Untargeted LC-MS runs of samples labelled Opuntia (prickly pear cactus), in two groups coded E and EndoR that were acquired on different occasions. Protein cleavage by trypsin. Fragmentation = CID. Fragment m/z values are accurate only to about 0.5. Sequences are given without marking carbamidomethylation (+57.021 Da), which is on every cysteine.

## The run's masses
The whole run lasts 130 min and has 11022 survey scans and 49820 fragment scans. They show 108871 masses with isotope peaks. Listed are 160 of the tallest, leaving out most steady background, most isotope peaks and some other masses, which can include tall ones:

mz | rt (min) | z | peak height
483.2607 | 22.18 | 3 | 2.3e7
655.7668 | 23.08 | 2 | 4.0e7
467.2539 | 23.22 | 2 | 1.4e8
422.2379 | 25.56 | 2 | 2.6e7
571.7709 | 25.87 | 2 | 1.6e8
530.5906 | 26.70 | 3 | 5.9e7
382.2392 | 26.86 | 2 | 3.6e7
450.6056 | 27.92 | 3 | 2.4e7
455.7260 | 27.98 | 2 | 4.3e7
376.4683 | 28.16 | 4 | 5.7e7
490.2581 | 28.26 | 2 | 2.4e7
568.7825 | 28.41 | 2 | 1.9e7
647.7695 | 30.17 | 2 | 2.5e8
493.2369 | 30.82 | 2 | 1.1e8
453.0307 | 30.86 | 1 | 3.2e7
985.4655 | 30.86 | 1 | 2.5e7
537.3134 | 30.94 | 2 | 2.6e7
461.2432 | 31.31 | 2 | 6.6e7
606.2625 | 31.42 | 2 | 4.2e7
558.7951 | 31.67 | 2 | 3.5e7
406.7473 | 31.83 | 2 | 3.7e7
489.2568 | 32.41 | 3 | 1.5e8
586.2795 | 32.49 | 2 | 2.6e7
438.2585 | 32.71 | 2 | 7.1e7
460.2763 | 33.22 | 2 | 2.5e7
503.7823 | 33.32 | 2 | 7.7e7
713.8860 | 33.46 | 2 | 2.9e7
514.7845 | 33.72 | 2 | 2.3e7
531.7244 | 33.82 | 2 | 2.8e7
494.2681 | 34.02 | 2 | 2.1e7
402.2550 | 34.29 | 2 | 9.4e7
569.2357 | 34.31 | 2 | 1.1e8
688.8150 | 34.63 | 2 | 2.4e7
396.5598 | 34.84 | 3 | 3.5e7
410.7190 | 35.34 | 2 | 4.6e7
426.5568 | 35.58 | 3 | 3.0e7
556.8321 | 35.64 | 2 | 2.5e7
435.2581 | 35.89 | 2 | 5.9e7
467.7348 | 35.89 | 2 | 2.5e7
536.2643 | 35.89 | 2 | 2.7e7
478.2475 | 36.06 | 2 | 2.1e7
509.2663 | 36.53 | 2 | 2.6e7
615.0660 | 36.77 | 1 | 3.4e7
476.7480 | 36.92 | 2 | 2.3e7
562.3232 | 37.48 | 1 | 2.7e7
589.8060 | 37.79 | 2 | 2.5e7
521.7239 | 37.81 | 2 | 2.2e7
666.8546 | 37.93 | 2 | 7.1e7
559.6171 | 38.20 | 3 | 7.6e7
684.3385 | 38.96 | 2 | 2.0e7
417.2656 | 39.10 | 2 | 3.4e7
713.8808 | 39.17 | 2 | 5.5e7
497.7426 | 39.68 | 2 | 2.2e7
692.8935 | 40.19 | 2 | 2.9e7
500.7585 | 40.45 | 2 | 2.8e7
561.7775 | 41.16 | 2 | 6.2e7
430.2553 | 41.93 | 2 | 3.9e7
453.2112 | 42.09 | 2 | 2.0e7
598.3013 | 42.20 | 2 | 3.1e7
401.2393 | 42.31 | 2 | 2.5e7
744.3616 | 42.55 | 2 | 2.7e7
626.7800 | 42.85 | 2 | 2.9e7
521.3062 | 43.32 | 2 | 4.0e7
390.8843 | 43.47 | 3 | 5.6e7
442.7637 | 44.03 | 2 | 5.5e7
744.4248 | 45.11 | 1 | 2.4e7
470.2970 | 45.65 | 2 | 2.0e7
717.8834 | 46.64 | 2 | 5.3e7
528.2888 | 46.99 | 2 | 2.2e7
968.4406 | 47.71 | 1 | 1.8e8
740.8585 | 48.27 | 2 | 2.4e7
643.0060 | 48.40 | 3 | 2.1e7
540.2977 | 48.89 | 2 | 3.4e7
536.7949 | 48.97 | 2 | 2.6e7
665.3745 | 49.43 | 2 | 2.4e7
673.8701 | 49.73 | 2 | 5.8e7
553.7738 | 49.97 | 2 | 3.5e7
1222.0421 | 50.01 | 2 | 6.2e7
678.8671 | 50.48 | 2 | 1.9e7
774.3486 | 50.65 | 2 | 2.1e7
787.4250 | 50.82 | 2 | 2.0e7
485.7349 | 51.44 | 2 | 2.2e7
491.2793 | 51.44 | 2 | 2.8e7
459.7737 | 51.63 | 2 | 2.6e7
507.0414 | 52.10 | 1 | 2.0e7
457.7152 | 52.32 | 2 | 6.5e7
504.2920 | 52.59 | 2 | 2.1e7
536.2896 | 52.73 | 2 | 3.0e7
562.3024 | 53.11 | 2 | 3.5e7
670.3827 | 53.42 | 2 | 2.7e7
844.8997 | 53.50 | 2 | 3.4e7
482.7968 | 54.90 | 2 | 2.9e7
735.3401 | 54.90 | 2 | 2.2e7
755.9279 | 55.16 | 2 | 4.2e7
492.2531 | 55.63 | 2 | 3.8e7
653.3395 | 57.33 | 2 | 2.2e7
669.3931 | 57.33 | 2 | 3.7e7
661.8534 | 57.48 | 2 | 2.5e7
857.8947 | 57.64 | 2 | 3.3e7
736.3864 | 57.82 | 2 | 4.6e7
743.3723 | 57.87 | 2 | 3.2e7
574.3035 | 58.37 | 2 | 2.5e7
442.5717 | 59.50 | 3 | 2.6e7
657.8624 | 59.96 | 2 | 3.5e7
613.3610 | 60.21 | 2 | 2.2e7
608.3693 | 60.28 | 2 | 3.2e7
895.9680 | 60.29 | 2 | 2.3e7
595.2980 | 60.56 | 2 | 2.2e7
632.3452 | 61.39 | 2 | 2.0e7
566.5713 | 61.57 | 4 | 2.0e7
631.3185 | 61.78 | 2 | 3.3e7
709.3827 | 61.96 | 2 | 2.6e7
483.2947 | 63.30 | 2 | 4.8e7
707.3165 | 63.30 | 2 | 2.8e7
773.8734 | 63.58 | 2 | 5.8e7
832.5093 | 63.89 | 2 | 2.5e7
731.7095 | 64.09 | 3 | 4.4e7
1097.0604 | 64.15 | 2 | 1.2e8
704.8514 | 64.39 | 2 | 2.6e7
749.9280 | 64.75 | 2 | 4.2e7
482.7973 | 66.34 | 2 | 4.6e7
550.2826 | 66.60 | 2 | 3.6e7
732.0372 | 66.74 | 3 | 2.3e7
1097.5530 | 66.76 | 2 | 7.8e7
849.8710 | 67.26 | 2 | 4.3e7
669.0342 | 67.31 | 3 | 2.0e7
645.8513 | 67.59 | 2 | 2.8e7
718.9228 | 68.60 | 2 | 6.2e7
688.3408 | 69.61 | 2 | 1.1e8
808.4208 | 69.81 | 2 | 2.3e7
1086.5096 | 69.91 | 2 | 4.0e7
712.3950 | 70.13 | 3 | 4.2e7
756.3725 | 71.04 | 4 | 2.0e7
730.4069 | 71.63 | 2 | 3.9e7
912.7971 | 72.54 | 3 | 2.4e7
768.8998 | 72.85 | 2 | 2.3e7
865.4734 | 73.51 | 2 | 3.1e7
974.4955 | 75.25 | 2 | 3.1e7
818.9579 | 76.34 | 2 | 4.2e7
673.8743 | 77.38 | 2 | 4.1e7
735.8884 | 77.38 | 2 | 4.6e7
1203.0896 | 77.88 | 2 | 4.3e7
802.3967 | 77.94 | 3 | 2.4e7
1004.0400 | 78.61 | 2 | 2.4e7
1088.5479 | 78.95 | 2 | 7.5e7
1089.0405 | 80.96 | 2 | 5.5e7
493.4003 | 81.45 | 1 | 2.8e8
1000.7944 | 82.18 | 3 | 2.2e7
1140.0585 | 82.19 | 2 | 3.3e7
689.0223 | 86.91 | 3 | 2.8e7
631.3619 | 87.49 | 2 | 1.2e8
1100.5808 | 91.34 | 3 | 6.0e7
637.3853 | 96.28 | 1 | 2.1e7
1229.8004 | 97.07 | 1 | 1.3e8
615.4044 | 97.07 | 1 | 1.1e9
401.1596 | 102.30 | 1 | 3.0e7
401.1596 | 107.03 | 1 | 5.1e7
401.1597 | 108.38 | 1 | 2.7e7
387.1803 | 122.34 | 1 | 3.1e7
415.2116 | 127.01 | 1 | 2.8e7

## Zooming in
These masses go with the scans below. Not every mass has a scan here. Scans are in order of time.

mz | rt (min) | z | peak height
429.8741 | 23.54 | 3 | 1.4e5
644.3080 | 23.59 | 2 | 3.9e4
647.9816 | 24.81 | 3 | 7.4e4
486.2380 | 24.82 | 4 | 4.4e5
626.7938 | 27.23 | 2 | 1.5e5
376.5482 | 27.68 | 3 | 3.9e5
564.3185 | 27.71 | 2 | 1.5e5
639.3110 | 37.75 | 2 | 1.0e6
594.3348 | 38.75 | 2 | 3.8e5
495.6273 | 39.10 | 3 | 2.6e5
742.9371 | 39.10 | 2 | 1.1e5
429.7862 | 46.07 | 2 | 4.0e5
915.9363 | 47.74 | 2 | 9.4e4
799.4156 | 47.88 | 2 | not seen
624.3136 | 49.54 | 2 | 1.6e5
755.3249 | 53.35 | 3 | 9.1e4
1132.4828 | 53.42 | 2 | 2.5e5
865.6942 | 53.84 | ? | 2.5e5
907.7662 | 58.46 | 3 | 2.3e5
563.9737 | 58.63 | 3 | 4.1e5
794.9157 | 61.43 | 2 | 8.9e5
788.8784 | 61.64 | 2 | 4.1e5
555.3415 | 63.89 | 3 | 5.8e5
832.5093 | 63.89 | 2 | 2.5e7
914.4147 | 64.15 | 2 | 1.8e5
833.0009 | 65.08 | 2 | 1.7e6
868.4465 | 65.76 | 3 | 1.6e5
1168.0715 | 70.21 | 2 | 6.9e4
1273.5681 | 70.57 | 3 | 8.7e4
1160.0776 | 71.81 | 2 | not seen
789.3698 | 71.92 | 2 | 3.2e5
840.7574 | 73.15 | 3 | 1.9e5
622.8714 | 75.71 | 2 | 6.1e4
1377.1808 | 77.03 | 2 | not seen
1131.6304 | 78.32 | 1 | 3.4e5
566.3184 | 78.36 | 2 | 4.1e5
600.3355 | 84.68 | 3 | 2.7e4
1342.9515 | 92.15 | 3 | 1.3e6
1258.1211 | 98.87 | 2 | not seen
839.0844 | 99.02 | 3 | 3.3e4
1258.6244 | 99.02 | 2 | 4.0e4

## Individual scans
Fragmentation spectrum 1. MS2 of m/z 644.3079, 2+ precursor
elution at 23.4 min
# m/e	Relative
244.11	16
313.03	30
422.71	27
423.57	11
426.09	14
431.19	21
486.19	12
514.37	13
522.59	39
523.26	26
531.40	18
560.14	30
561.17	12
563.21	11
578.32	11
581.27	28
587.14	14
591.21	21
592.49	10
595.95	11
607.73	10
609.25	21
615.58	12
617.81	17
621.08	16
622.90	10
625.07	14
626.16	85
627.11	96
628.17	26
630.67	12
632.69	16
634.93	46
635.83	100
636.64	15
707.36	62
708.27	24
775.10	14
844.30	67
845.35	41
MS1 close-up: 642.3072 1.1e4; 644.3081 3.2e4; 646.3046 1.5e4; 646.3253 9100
ID: NESIHFEQQR - 99%
Labelled peaks: y3 = 431.19, y4 = 560.14, y5 = 707.36, y6 = 844.30, y6++ = 422.71, b2 = 244.11, b5 = 581.27, b3-H2O = 313.03, b4-H2O = 426.09, b5-H2O = 563.21, p-H2O++ = 634.93, y4 iso1 = 561.17, y5 iso1 = 708.27, y6 iso1 = 845.35

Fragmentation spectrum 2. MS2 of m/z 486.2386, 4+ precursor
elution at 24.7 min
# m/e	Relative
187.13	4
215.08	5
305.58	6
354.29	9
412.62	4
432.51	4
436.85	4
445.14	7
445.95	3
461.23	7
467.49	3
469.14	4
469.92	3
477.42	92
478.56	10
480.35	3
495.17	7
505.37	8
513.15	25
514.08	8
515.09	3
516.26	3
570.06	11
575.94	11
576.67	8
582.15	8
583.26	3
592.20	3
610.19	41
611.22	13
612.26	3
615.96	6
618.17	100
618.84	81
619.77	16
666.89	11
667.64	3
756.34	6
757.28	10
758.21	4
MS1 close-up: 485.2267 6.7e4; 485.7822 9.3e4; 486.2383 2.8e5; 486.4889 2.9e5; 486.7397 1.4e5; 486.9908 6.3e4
ID: TPQADPPPEDEHIPKDR - 90%
Labelled peaks: y8++ = 505.37, y9++ = 570.06, y10++ = 618.17, y11++ = 666.89, y12+++ = 477.42, b5 = 513.15, b6 = 610.19, b7++ = 354.29, b5-H2O = 495.17, b6-H2O = 592.20, b5 iso1 = 514.08, b6 iso1 = 611.22

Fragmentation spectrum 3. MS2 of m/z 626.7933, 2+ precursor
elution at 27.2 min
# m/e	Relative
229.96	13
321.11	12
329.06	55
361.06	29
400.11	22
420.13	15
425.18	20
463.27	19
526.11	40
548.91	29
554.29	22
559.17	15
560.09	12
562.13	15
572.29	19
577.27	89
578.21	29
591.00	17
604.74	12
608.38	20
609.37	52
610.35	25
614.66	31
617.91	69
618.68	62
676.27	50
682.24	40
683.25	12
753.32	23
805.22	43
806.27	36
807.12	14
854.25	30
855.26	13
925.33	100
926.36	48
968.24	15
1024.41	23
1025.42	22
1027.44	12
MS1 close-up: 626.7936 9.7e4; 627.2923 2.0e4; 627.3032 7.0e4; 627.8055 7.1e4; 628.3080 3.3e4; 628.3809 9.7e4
ID: VGAGYEVTDGER - 99%
Labelled peaks: y3 = 361.06, y6 = 676.27, y7 = 805.22, y8 = 968.24, y10++ = 548.91, a5 = 420.13, b6-H2O or y5-H2O = 559.17, y5 or b6 = 577.27, p-H2O++ = 617.91

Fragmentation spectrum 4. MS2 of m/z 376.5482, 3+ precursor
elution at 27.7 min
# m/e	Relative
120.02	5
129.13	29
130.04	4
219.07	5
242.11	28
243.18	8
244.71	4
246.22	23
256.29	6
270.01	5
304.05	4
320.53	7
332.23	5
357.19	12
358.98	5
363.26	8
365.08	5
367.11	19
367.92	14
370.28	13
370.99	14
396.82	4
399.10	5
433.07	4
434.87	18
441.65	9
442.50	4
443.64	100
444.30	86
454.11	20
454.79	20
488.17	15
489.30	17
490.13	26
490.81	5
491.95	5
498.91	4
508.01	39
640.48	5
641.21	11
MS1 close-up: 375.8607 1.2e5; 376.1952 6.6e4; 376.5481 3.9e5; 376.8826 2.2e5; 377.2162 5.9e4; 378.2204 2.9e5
ID: LKPGDELEVK - 99%
Labelled peaks: y2 = 246.22, y4 = 488.17, y4++ = 244.71, y6++ = 367.11, y8++ = 443.64, y9++ = 508.01, b2 = 242.11, b5++ = 256.29, b6++ = 320.53, b8++ = 441.65, y1-H2O = 129.13, y3-H2O = 357.19, y8-H2O++ = 434.87

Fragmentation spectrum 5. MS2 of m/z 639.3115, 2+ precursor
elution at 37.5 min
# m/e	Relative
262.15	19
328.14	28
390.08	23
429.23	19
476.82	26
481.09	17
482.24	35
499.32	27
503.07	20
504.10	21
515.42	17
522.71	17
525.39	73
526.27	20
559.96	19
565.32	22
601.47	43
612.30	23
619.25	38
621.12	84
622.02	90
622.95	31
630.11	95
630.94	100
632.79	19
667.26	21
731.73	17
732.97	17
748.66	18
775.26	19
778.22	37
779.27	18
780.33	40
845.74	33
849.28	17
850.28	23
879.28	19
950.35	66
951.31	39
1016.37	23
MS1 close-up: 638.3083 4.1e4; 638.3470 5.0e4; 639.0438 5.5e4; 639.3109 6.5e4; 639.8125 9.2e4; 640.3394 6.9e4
ID: DIVTADCLQSR - 99%
Labelled peaks: y2 = 262.15, y3 = 390.08, y4 = 503.07, y6 = 778.22, y7 = 849.28, y8 = 950.35, y9++ = 525.39, b3 = 328.14, b4 = 429.23, b7 = 775.26, b9 = 1016.37, p-H2O++ = 630.11, y6 iso1 = 779.27, y8 iso1 = 951.31

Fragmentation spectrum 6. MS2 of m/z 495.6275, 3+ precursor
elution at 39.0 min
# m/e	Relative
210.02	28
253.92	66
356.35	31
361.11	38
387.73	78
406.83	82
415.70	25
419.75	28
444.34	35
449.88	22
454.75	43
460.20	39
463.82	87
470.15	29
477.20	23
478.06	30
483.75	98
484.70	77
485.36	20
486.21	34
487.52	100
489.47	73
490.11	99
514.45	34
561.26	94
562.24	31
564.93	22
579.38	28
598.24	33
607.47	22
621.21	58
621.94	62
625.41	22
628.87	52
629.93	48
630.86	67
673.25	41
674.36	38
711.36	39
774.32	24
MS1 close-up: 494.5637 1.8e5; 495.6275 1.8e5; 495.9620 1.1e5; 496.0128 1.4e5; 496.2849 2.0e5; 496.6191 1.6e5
ID: KQDIIITGASTLPK - 99%
Labelled peaks: y7 = 673.25, y8 = 774.32, y8++ = 387.73, y9++ = 444.34, b4 = 485.36, b5 = 598.24, b6 = 711.36, b6++ = 356.35, b7++ = 406.83, b10++ = 514.45, b11++ = 564.93, b12++ = 621.21

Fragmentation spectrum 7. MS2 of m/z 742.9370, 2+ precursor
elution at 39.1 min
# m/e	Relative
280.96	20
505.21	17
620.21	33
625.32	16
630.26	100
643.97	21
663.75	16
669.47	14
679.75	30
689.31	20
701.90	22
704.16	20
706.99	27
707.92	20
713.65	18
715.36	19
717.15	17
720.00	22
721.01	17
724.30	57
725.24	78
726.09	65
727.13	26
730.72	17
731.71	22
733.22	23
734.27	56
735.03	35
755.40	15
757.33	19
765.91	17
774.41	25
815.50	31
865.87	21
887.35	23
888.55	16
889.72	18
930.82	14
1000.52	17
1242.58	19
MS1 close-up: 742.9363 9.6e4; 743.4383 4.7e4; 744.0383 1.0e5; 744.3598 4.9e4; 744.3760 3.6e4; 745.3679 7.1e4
ID: KQDIIITGASTLPK - 90%
Labelled peaks: y8 = 774.41, y9 = 887.35, y10 = 1000.52, y8-NH3 = 757.33, p-H2O++ = 734.27, y9 iso1 = 888.55

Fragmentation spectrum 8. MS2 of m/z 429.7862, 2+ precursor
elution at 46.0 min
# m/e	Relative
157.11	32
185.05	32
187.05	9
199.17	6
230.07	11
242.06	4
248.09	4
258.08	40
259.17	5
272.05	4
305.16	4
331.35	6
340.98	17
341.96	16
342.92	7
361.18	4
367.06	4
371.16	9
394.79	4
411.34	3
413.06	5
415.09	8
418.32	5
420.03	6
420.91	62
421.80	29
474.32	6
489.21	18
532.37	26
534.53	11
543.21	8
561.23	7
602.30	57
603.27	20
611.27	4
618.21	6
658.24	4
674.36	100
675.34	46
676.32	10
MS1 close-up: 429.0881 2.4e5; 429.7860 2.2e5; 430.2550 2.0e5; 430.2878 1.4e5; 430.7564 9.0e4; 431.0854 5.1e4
ID: AISILLTK - 90%
Labelled peaks: y2 = 248.09, y3 = 361.18, y4 = 474.32, y6 = 674.36, b2 = 185.05, b3 = 272.05, b6 = 611.27, y2-H2O = 230.07, b4-H2O = 367.06, a2 = 157.11, p-H2O++ = 420.91, y6 iso1 = 675.34

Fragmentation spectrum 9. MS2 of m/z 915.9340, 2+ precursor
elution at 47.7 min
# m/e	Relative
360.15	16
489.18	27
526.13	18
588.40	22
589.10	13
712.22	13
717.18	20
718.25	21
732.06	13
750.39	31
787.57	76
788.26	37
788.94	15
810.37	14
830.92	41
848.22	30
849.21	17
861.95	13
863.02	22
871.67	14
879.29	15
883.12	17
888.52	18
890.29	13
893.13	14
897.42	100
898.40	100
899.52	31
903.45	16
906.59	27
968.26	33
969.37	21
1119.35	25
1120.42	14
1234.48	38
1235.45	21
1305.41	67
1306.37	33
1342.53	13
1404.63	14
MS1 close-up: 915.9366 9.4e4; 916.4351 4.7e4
ID: AVGAGAVADGDVMEVEGAGR - 99%
Labelled peaks: y4 = 360.15, y5 = 489.18, y7 = 717.18, y8 = 848.22, y11 = 1119.35, y12 = 1234.48, y13 = 1305.41, y14 = 1404.63, y18++ = 830.92, b7 = 526.13, b9 = 712.22, b15 = 1342.53, p-H2O++ = 906.59, y8 iso1 = 849.21, y11 iso1 = 1120.42, y12 iso1 = 1235.45, y13 iso1 = 1306.37

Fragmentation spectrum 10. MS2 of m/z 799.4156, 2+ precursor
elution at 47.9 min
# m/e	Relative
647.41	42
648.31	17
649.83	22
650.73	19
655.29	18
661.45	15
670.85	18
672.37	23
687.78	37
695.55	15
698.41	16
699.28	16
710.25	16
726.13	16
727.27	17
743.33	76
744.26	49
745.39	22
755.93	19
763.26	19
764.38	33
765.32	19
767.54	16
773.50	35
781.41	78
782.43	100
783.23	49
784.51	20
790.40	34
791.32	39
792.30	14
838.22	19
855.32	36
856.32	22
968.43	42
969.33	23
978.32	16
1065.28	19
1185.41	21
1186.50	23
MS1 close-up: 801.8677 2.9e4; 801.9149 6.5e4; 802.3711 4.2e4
ID: WLIGQEQPPESVSK - 90%
Labelled peaks: y7 = 743.33, y11 = 1185.41, y12++ = 649.83, b6 = 727.27, b7 = 855.32, b6-NH3 = 710.25, p-H2O++ = 790.40, b7 iso1 = 856.32

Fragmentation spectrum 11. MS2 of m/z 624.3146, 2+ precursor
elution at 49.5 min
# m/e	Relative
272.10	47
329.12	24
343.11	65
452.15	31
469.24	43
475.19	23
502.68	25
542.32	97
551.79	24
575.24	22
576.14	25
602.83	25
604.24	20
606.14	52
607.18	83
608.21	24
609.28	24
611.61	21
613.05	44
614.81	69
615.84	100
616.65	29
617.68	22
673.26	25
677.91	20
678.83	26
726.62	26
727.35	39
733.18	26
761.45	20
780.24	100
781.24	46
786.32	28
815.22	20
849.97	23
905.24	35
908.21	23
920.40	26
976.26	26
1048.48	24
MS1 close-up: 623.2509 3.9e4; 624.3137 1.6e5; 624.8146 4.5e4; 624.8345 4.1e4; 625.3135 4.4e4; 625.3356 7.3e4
ID: AQDFICGLAPR - 98%
Labelled peaks: y2 = 272.10, y3 = 343.11, y6 = 673.26, y7 = 786.32, y9 = 1048.48, b5 = 575.24, b8 = 905.24, b9 = 976.26

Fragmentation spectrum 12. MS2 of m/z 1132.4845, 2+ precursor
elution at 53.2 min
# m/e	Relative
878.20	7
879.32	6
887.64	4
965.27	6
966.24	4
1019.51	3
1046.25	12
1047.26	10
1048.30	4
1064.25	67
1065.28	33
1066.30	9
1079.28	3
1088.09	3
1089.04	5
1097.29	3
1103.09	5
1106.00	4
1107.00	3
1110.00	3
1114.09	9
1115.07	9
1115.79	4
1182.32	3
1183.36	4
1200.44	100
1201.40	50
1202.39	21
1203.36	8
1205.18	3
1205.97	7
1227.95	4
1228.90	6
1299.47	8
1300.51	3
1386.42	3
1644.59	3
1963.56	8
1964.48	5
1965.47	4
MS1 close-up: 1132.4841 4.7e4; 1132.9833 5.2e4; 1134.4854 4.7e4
ID: DFDIEGCQVPGPASCNSEPGK - 90%
Labelled peaks: y8 = 878.20, y12 = 1200.44, y13 = 1299.47, y16 = 1644.59, b8 = 965.27, b9 = 1064.25, b13 = 1386.42, b18 = 1963.56, y12-H2O = 1182.32, y12-NH3 = 1183.36, y10 or b9-H2O = 1046.25, b8 iso1 = 966.24, b9 iso1 = 1065.28, y12 iso1 = 1201.40, y13 iso1 = 1300.51, b18 iso1 = 1964.48

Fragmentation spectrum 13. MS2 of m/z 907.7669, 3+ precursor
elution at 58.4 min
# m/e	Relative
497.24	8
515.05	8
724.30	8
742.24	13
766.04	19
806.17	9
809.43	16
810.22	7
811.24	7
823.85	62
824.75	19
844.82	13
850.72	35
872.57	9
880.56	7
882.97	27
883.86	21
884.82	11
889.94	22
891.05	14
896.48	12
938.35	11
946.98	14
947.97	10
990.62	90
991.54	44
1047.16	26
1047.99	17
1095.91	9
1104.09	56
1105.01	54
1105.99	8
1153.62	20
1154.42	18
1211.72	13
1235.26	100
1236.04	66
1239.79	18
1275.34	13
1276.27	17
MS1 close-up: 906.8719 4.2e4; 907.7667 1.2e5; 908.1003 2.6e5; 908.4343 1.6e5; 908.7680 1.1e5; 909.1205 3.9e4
ID: ATAGDVNLSQFNDGQYESALQLHSR - 90%
Labelled peaks: y14++ = 809.43, y15++ = 882.97, y16++ = 946.98, y17++ = 990.62, y18++ = 1047.16, y19++ = 1104.09, y22++ = 1239.79, y23++ = 1275.34, y23+++ = 850.72, b8 = 742.24, b6-H2O = 497.24, b8-H2O = 724.30

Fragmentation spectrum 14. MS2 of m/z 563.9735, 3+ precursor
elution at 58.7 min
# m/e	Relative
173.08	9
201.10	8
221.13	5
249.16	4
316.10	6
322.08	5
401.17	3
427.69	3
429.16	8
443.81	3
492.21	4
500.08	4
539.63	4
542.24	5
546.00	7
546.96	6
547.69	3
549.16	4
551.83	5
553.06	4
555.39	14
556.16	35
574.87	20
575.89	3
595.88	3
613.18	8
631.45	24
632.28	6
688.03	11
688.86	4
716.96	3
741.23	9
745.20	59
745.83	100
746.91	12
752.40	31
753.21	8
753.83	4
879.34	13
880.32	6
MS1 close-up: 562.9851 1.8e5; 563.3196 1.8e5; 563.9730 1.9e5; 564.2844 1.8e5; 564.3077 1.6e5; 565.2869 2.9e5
ID: SLDIIGFGTGPDLEKK - 99%
Labelled peaks: y11++ = 574.87, y12++ = 631.45, y13++ = 688.03, y14++ = 745.83, b2 = 201.10, b3 = 316.10, b4 = 429.16, b5 = 542.24, b9-H2O++ = 443.81, a2 = 173.08, a4 = 401.17

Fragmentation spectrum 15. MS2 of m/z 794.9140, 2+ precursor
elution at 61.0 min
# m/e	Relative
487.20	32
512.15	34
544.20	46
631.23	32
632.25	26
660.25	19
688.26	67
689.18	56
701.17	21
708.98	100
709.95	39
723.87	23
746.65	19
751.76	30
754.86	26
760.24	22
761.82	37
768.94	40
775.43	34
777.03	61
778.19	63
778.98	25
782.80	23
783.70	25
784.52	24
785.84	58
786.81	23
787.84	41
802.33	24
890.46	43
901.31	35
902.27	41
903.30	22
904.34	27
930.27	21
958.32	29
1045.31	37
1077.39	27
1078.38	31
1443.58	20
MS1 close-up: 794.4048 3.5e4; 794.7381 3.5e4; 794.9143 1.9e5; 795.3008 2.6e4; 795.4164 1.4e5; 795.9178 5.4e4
ID: GDPIEFELGSGQVIK - 99%
Labelled peaks: y4 = 487.20, y5 = 544.20, y6 = 631.23, y7 = 688.26, y10 = 1077.39, y12++ = 660.25, y13++ = 708.98, b5 = 512.15, b8 = 901.31, b9 = 958.32, b10 = 1045.31, a7 = 760.24, y9 or a9 = 930.27, p-H2O++ = 785.84

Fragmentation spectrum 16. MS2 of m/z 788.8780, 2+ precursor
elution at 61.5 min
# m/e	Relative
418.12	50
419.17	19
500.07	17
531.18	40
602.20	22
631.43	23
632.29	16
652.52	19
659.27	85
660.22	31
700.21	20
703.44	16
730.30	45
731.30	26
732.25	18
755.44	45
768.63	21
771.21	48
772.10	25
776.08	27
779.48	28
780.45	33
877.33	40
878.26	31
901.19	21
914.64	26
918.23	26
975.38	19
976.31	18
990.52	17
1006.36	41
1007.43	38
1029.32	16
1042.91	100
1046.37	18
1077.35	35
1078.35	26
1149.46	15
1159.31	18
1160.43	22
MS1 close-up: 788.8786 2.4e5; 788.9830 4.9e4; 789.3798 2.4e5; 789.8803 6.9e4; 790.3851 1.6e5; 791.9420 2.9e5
ID: NGEQAAEFAGALGWR - 99%
Labelled peaks: y3 = 418.12, y4 = 531.18, y5 = 602.20, y6 = 659.27, y7 = 730.30, y8 = 877.33, y9 = 1006.36, y10 = 1077.35, y13++ = 703.44, b5 = 500.07, b7 = 700.21, b9 = 918.23, b10 = 975.38, b11 = 1046.37, b12 = 1159.31, b9-NH3 = 901.19, b11-NH3 = 1029.32, y3 iso1 = 419.17, y6 iso1 = 660.22, y7 iso1 = 731.30, y10 iso1 = 1078.35

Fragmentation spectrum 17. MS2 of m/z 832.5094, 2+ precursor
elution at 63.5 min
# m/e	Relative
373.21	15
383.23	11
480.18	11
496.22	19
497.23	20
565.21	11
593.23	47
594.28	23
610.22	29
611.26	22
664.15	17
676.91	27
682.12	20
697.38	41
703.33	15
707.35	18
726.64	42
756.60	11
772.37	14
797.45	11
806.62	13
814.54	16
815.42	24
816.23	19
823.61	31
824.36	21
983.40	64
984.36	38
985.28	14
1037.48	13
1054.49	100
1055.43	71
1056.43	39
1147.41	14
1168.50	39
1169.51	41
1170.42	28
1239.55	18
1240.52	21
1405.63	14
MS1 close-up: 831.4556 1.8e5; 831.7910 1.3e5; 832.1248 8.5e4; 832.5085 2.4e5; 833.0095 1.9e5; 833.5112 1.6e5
ID: VLVIANPANTNALILK - 99%
Labelled peaks: y3 = 373.21, y7 = 772.37, y10 = 1054.49, y11 = 1168.50, y12 = 1239.55, y13++ = 676.91, y14++ = 726.64, b5 = 496.22, b6 = 610.22, b7 = 707.35, y10-NH3 = 1037.48, b6-NH3 = 593.23, p-H2O++ = 823.61, b6-NH3 iso1 = 594.28, y10 iso1 = 1055.43

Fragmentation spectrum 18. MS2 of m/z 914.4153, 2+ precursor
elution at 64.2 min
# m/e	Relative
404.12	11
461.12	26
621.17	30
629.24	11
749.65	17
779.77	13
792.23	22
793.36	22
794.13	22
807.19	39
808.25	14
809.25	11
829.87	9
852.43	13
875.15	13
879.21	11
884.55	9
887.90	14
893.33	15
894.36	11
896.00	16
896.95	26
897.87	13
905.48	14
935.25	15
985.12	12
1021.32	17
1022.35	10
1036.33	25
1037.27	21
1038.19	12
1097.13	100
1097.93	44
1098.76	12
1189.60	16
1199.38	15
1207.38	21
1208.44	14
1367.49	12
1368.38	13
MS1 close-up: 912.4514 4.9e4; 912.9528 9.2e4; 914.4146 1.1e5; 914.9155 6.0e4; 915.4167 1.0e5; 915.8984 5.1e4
ID: AVVLDMYTQWCGPCK - 99%
Labelled peaks: y3 = 404.12, y4 = 461.12, y5 = 621.17, y6 = 807.19, y7 = 935.25, y8 = 1036.33, y9 = 1199.38, y12++ = 779.77, b6 = 629.24, b7 = 792.23, b8 = 893.33, b9 = 1021.32, b10 = 1207.38, b11 = 1367.49, p-H2O++ = 905.48, y6 iso1 = 808.25, b9 iso1 = 1022.35, b10 iso1 = 1208.44, b11 iso1 = 1368.38

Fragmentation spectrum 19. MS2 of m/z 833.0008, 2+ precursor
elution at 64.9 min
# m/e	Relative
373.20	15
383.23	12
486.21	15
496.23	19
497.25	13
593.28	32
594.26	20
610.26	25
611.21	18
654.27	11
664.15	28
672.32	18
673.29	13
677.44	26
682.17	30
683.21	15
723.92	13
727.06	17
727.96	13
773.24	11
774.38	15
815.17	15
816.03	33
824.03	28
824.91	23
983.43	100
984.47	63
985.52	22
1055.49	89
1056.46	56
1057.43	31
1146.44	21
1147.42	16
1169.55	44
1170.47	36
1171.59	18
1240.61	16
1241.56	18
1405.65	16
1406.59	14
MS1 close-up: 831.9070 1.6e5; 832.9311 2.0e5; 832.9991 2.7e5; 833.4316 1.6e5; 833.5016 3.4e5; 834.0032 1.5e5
Relative to scan 17, this peptide measures about 0.98 Da heavier. Recurring here: that scan's b5, b6, y3 and y14++.
ID: VLVIANPANTN(deam)ALILK - 90%
Labelled peaks: y3 = 373.20, y4 = 486.21, y6 = 672.32, y7 = 773.24, y10 = 1055.49, y11 = 1169.55, y12 = 1240.61, y13++ = 677.44, y14++ = 727.06, b5 = 496.23, b6 = 610.26, b14 = 1405.65, y6-H2O = 654.27, y15-H2O++ = 774.38, b6-NH3 = 593.28, p-H2O++ = 824.03, y10 iso1 = 1056.46, y11 iso1 = 1170.47, b14 iso1 = 1406.59

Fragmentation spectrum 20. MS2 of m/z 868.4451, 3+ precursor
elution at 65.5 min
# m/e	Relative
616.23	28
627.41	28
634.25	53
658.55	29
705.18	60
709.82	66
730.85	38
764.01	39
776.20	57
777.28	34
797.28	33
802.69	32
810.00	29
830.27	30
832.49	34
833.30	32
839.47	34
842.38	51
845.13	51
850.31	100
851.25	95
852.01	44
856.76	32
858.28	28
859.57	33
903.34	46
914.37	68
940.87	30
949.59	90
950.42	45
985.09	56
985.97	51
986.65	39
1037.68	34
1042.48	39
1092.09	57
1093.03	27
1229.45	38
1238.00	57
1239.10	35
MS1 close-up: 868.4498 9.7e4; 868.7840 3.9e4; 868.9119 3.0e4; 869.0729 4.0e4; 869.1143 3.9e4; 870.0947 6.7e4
ID: VVPNAGHSAN(deam)EPGIAAELVAANEMLK - 35%; else VVPN(deam)AGHSANEPGIAAELVAANEMLK - 20%; else VVPNAGHSANEPGIAAELVAANEMLK selected as M+1 - 5%
Labelled peaks for the leading candidate: y5 = 634.25, y6 = 705.18, y7 = 776.20, y15++ = 764.01, b19++ = 914.37, b22++ = 1042.48, b25++ = 1229.45, y8-NH3 = 858.28, b20-H2O++ = 940.87, b13++ or y5-H2O = 616.23, y7 iso1 = 777.28

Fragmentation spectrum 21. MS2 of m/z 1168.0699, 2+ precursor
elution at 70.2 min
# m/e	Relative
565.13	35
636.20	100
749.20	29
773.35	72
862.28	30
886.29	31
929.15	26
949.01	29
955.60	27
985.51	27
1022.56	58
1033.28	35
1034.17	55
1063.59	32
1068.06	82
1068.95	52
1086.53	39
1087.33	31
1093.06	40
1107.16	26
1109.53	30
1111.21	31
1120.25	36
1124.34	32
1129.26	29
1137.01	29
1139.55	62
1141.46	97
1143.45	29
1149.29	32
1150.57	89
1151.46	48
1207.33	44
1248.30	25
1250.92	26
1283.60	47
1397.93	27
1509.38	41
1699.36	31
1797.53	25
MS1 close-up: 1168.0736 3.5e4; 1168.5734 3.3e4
ID: GLVVIGGDDSNTNACLLAENFR - 85%
Labelled peaks: y4 = 565.13, y5 = 636.20, y6 = 749.20, y7 = 862.28, y8 = 1022.56, y9 = 1093.06, y10 = 1207.33, y13 = 1509.38, y19++ = 1033.28, y21++ = 1139.55

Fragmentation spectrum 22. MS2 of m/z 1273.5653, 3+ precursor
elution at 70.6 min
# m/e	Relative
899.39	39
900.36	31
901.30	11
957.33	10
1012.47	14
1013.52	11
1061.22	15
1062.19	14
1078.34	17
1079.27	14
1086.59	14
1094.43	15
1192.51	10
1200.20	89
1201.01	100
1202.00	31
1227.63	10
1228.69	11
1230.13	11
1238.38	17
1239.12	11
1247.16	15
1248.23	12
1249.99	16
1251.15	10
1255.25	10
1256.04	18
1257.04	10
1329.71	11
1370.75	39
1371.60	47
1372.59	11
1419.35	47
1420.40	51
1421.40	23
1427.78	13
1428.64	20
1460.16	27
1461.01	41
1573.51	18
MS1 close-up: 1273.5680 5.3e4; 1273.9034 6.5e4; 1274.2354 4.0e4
ID: FWGDEAEENPDEPDGPSAADGESSTSQLPVDQLSIK selected as M+1 - 60%
Labelled peaks: y8 = 899.39, y9 = 1012.47, y11 = 1227.63, y24++ = 1200.20, y27++ = 1370.75, y28++ = 1427.78, b9 = 1078.34, b12 = 1419.35, b28++ = 1460.16, b9-NH3 = 1061.22, y9 iso1 = 1013.52, b9 iso1 = 1079.27, b12 iso1 = 1420.40

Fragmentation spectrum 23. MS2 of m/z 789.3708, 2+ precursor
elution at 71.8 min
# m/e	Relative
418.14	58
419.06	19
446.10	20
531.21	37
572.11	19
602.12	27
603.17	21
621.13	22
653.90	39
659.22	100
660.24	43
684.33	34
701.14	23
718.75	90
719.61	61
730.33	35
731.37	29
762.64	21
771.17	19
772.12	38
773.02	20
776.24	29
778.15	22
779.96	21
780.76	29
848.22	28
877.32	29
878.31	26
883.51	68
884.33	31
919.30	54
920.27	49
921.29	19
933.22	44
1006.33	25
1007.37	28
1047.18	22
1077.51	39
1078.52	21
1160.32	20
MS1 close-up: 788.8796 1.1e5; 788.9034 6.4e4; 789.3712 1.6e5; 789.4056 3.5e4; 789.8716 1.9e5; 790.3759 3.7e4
Against scan 16, this peptide measures about 0.99 Da heavier. Recurring here: that scan's y3, y4, y5, y6, y7, y8, y9 and y10.
ID: N(deam)GEQAAEFAGALGWR - 85%; else NGEQ(deam)AAEFAGALGWR - 10%
The doubt is over which residue is modified.
Labelled peaks for the leading candidate: y3 = 418.14, y4 = 531.21, y5 = 602.12, y6 = 659.22, y7 = 730.33, y8 = 877.32, y9 = 1006.33, y10 = 1077.51, b6 = 572.11, b7 = 701.14, b8 = 848.22, b9 = 919.30, b12 = 1160.32, y3 iso1 = 419.06, y6 iso1 = 660.24, y10 iso1 = 1078.52

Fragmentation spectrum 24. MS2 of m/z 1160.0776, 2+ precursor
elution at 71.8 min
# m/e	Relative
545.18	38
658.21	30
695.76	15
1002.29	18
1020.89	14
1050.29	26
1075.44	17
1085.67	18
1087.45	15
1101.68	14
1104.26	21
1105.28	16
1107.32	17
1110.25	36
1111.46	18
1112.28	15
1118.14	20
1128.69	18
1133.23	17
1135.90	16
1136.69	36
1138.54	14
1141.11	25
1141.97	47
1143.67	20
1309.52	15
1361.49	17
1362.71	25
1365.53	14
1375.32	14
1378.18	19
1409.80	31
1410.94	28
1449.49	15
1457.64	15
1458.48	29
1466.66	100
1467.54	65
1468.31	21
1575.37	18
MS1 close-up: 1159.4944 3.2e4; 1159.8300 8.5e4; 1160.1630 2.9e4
ID: IMADVNVDVESAEIDTEGLVAK selected as M+1 - 45%; else SLPTPEETVMEEAIRM(ox)TRGR - 5%
The fragments do not clearly separate these candidates.
Labelled peaks for the leading candidate: y13 = 1361.49, y19++ = 1002.29

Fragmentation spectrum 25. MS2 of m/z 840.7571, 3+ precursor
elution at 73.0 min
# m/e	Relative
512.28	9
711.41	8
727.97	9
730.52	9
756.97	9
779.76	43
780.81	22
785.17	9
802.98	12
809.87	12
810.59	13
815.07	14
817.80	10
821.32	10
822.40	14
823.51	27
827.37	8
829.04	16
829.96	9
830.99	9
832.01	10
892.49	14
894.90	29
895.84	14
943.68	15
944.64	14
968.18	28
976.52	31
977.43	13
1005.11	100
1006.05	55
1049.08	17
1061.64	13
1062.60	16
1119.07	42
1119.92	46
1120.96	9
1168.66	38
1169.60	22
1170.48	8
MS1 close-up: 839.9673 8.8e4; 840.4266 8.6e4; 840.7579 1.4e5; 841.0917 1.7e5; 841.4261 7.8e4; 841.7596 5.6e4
ID: ALVDLGYEVTTIQGALNNDDRDK - 90%
Labelled peaks: y13++ = 730.52, y16++ = 894.90, y17++ = 976.52, y18++ = 1005.11, y20++ = 1119.07, y21++ = 1168.66, y21+++ = 779.76, b5 = 512.28, b10 or y19++ = 1061.64

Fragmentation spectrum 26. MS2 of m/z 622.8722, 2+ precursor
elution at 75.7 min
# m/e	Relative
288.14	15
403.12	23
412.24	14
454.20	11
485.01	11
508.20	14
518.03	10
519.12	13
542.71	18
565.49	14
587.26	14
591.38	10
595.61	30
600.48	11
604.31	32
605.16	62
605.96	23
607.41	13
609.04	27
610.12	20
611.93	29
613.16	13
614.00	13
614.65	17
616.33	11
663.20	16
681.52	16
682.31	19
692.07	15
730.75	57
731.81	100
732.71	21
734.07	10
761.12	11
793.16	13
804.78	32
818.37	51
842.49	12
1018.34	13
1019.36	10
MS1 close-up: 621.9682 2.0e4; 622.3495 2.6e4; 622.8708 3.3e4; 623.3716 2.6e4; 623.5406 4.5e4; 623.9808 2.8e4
ID: LINLQFLDLR - 45%; else LINLQFLDIR - 45%
Mass alone cannot separate the I and L versions.
Labelled peaks for the leading candidate: y2 = 288.14, y3 = 403.12, y5 = 663.20, y8 = 1018.34, b4 = 454.20, b7 = 842.49, p-H2O++ = 614.00, y8 iso1 = 1019.36

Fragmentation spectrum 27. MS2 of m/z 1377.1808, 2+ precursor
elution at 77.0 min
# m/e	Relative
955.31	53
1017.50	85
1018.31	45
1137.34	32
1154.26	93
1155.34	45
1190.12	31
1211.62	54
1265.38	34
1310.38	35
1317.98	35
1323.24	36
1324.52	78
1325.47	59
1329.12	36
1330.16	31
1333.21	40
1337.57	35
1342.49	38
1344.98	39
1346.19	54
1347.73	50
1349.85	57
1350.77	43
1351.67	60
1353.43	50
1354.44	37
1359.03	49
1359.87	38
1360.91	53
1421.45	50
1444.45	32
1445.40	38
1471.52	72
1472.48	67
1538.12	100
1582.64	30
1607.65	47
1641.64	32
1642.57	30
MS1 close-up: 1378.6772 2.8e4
ID: SAFNSIYNNTGIFGIQATTGSDFVTK - 60%
Labelled peaks: y9 = 955.31, y11 = 1154.26, y13 = 1324.52, y14 = 1471.52, y16 = 1641.64, b15-NH3 = 1582.64, y11 iso1 = 1155.34, y13 iso1 = 1325.47, y14 iso1 = 1472.48, y16 iso1 = 1642.57

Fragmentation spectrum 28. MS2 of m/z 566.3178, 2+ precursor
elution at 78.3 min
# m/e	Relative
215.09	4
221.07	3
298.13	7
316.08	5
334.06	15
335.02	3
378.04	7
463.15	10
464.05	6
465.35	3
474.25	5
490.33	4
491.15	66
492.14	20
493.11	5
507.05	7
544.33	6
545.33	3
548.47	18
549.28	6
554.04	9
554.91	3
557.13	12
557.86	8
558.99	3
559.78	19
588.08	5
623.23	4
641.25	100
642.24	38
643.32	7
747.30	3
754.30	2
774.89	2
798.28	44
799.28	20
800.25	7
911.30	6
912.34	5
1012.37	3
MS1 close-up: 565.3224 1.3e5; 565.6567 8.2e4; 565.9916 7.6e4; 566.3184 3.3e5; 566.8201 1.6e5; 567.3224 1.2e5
ID: VDYLPPILTT - 99%
Labelled peaks: y2 = 221.07, y3 = 334.06, y5 = 544.33, y6 = 641.25, y7 = 754.30, b2 = 215.09, b3 = 378.04, b4 = 491.15, b5 = 588.08, b7 = 798.28, b8 = 911.30, b9 = 1012.37, y3-H2O = 316.08, y6-H2O = 623.23, a4 = 463.15, p-H2O++ = 557.13, b4 iso1 = 492.14, y5 iso1 = 545.33, y6 iso1 = 642.24, b7 iso1 = 799.28

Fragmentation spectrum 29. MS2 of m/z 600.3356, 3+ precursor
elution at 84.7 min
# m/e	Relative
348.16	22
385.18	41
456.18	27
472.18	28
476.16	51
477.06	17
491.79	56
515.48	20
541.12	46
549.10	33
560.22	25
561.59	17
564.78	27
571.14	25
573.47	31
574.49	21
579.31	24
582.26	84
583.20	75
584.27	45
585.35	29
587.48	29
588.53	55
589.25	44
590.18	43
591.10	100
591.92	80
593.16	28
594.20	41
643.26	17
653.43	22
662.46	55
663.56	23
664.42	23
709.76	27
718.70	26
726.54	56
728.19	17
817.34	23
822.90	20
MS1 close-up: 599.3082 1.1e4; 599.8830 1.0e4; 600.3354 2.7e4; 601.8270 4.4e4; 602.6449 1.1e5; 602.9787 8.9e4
ID: DVKN(deam)GLGILADILQNSK - 70%
Labelled peaks: y3 = 348.16, y4 = 476.16, y5 = 589.25, y7 = 817.34, y12++ = 643.26, b9++ = 456.18, b10++ = 491.79, b13++ = 662.46, b14++ = 726.54, b13-H2O++ = 653.43, y4 iso1 = 477.06

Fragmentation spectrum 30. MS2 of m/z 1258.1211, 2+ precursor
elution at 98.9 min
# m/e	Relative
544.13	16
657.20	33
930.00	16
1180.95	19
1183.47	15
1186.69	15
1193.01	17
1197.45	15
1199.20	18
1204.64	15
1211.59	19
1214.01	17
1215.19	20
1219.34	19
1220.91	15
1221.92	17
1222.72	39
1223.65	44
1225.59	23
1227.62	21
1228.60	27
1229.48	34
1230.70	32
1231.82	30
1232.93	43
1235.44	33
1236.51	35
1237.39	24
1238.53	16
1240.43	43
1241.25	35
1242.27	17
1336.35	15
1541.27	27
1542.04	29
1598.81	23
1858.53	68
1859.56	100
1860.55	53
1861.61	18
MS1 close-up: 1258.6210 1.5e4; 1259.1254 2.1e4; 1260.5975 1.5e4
ID: LDMIAIPDFAAGAMENFGLVTYR - 60%
Labelled peaks: y10 = 1229.48, y17 = 1858.53, y17++ = 930.00, b5 = 544.13, b6 = 657.20, b12 = 1215.19, b12-H2O = 1197.45

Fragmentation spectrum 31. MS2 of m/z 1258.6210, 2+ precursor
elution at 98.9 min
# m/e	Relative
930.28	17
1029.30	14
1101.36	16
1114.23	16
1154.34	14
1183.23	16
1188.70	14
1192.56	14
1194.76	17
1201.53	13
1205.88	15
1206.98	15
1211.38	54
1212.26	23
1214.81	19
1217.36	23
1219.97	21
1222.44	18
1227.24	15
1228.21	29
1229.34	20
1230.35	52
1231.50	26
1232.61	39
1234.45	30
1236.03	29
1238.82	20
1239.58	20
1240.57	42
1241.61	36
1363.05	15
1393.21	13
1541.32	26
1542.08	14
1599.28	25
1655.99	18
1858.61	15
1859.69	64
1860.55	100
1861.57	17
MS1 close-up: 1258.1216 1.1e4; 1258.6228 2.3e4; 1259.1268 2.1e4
ID: unassigned

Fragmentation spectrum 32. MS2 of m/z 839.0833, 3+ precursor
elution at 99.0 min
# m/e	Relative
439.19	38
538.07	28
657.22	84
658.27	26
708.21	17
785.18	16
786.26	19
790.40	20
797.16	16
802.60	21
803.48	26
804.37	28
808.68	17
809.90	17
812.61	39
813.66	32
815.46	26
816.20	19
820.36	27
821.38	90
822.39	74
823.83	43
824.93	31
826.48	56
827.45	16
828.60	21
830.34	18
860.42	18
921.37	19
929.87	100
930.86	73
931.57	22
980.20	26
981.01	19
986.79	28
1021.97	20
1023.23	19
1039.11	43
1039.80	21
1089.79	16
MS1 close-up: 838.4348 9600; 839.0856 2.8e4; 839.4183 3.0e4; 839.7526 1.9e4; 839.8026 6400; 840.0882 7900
ID: LDMIAIPDFAAGAMENFGLVTYR - 90%
Labelled peaks: y3 = 439.19, y4 = 538.07, y6 = 708.21, y15++ = 823.83, y17++ = 929.87, y18++ = 986.79, y19++ = 1021.97, b6 = 657.22, b20++ = 1039.11, b21++ = 1089.79, b6 iso1 = 658.27

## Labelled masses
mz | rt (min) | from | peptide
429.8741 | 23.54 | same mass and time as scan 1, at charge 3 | NESIHFEQQR
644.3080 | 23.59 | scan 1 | NESIHFEQQR
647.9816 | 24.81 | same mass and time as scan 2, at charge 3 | TPQADPPPEDEHIPKDR
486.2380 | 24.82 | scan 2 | TPQADPPPEDEHIPKDR
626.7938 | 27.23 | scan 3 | VGAGYEVTDGER
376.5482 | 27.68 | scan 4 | LKPGDELEVK
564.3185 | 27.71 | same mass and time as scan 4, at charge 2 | LKPGDELEVK
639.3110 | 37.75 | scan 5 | DIVTADCLQSR
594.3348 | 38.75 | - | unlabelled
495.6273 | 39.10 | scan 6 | KQDIIITGASTLPK
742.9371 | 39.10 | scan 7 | KQDIIITGASTLPK
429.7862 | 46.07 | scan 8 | AISILLTK
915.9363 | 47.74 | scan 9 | AVGAGAVADGDVMEVEGAGR
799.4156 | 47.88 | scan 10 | WLIGQEQPPESVSK
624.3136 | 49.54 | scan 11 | AQDFICGLAPR
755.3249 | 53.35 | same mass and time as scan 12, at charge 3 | DFDIEGCQVPGPASCNSEPGK
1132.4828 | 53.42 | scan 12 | DFDIEGCQVPGPASCNSEPGK
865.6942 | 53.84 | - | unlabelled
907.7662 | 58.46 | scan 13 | ATAGDVNLSQFNDGQYESALQLHSR
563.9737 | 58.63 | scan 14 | SLDIIGFGTGPDLEKK
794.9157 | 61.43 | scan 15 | GDPIEFELGSGQVIK
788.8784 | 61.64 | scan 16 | NGEQAAEFAGALGWR
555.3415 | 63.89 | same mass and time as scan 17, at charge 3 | VLVIANPANTNALILK
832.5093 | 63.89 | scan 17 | VLVIANPANTNALILK
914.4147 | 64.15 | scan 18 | AVVLDMYTQWCGPCK
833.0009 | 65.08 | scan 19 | VLVIANPANTN(deam)ALILK
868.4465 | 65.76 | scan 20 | VVPNAGHSAN(deam)EPGIAAELVAANEMLK (only a guess)
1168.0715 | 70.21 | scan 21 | GLVVIGGDDSNTNACLLAENFR
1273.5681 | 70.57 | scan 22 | FWGDEAEENPDEPDGPSAADGESSTSQLPVDQLSIK selected as M+1 (uncertain)
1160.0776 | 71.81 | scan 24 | IMADVNVDVESAEIDTEGLVAK selected as M+1 (only a guess)
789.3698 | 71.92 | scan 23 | N(deam)GEQAAEFAGALGWR (site uncertain)
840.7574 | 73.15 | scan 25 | ALVDLGYEVTTIQGALNNDDRDK
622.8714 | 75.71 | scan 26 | LINLQFLDLR (I or L uncertain)
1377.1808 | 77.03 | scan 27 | SAFNSIYNNTGIFGIQATTGSDFVTK (uncertain)
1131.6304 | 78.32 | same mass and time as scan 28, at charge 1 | VDYLPPILTT
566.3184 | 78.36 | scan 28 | VDYLPPILTT
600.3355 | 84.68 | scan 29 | DVKN(deam)GLGILADILQNSK (uncertain)
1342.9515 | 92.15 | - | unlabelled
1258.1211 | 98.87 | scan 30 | LDMIAIPDFAAGAMENFGLVTYR (uncertain)
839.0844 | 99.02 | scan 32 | LDMIAIPDFAAGAMENFGLVTYR
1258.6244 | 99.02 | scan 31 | unlabelled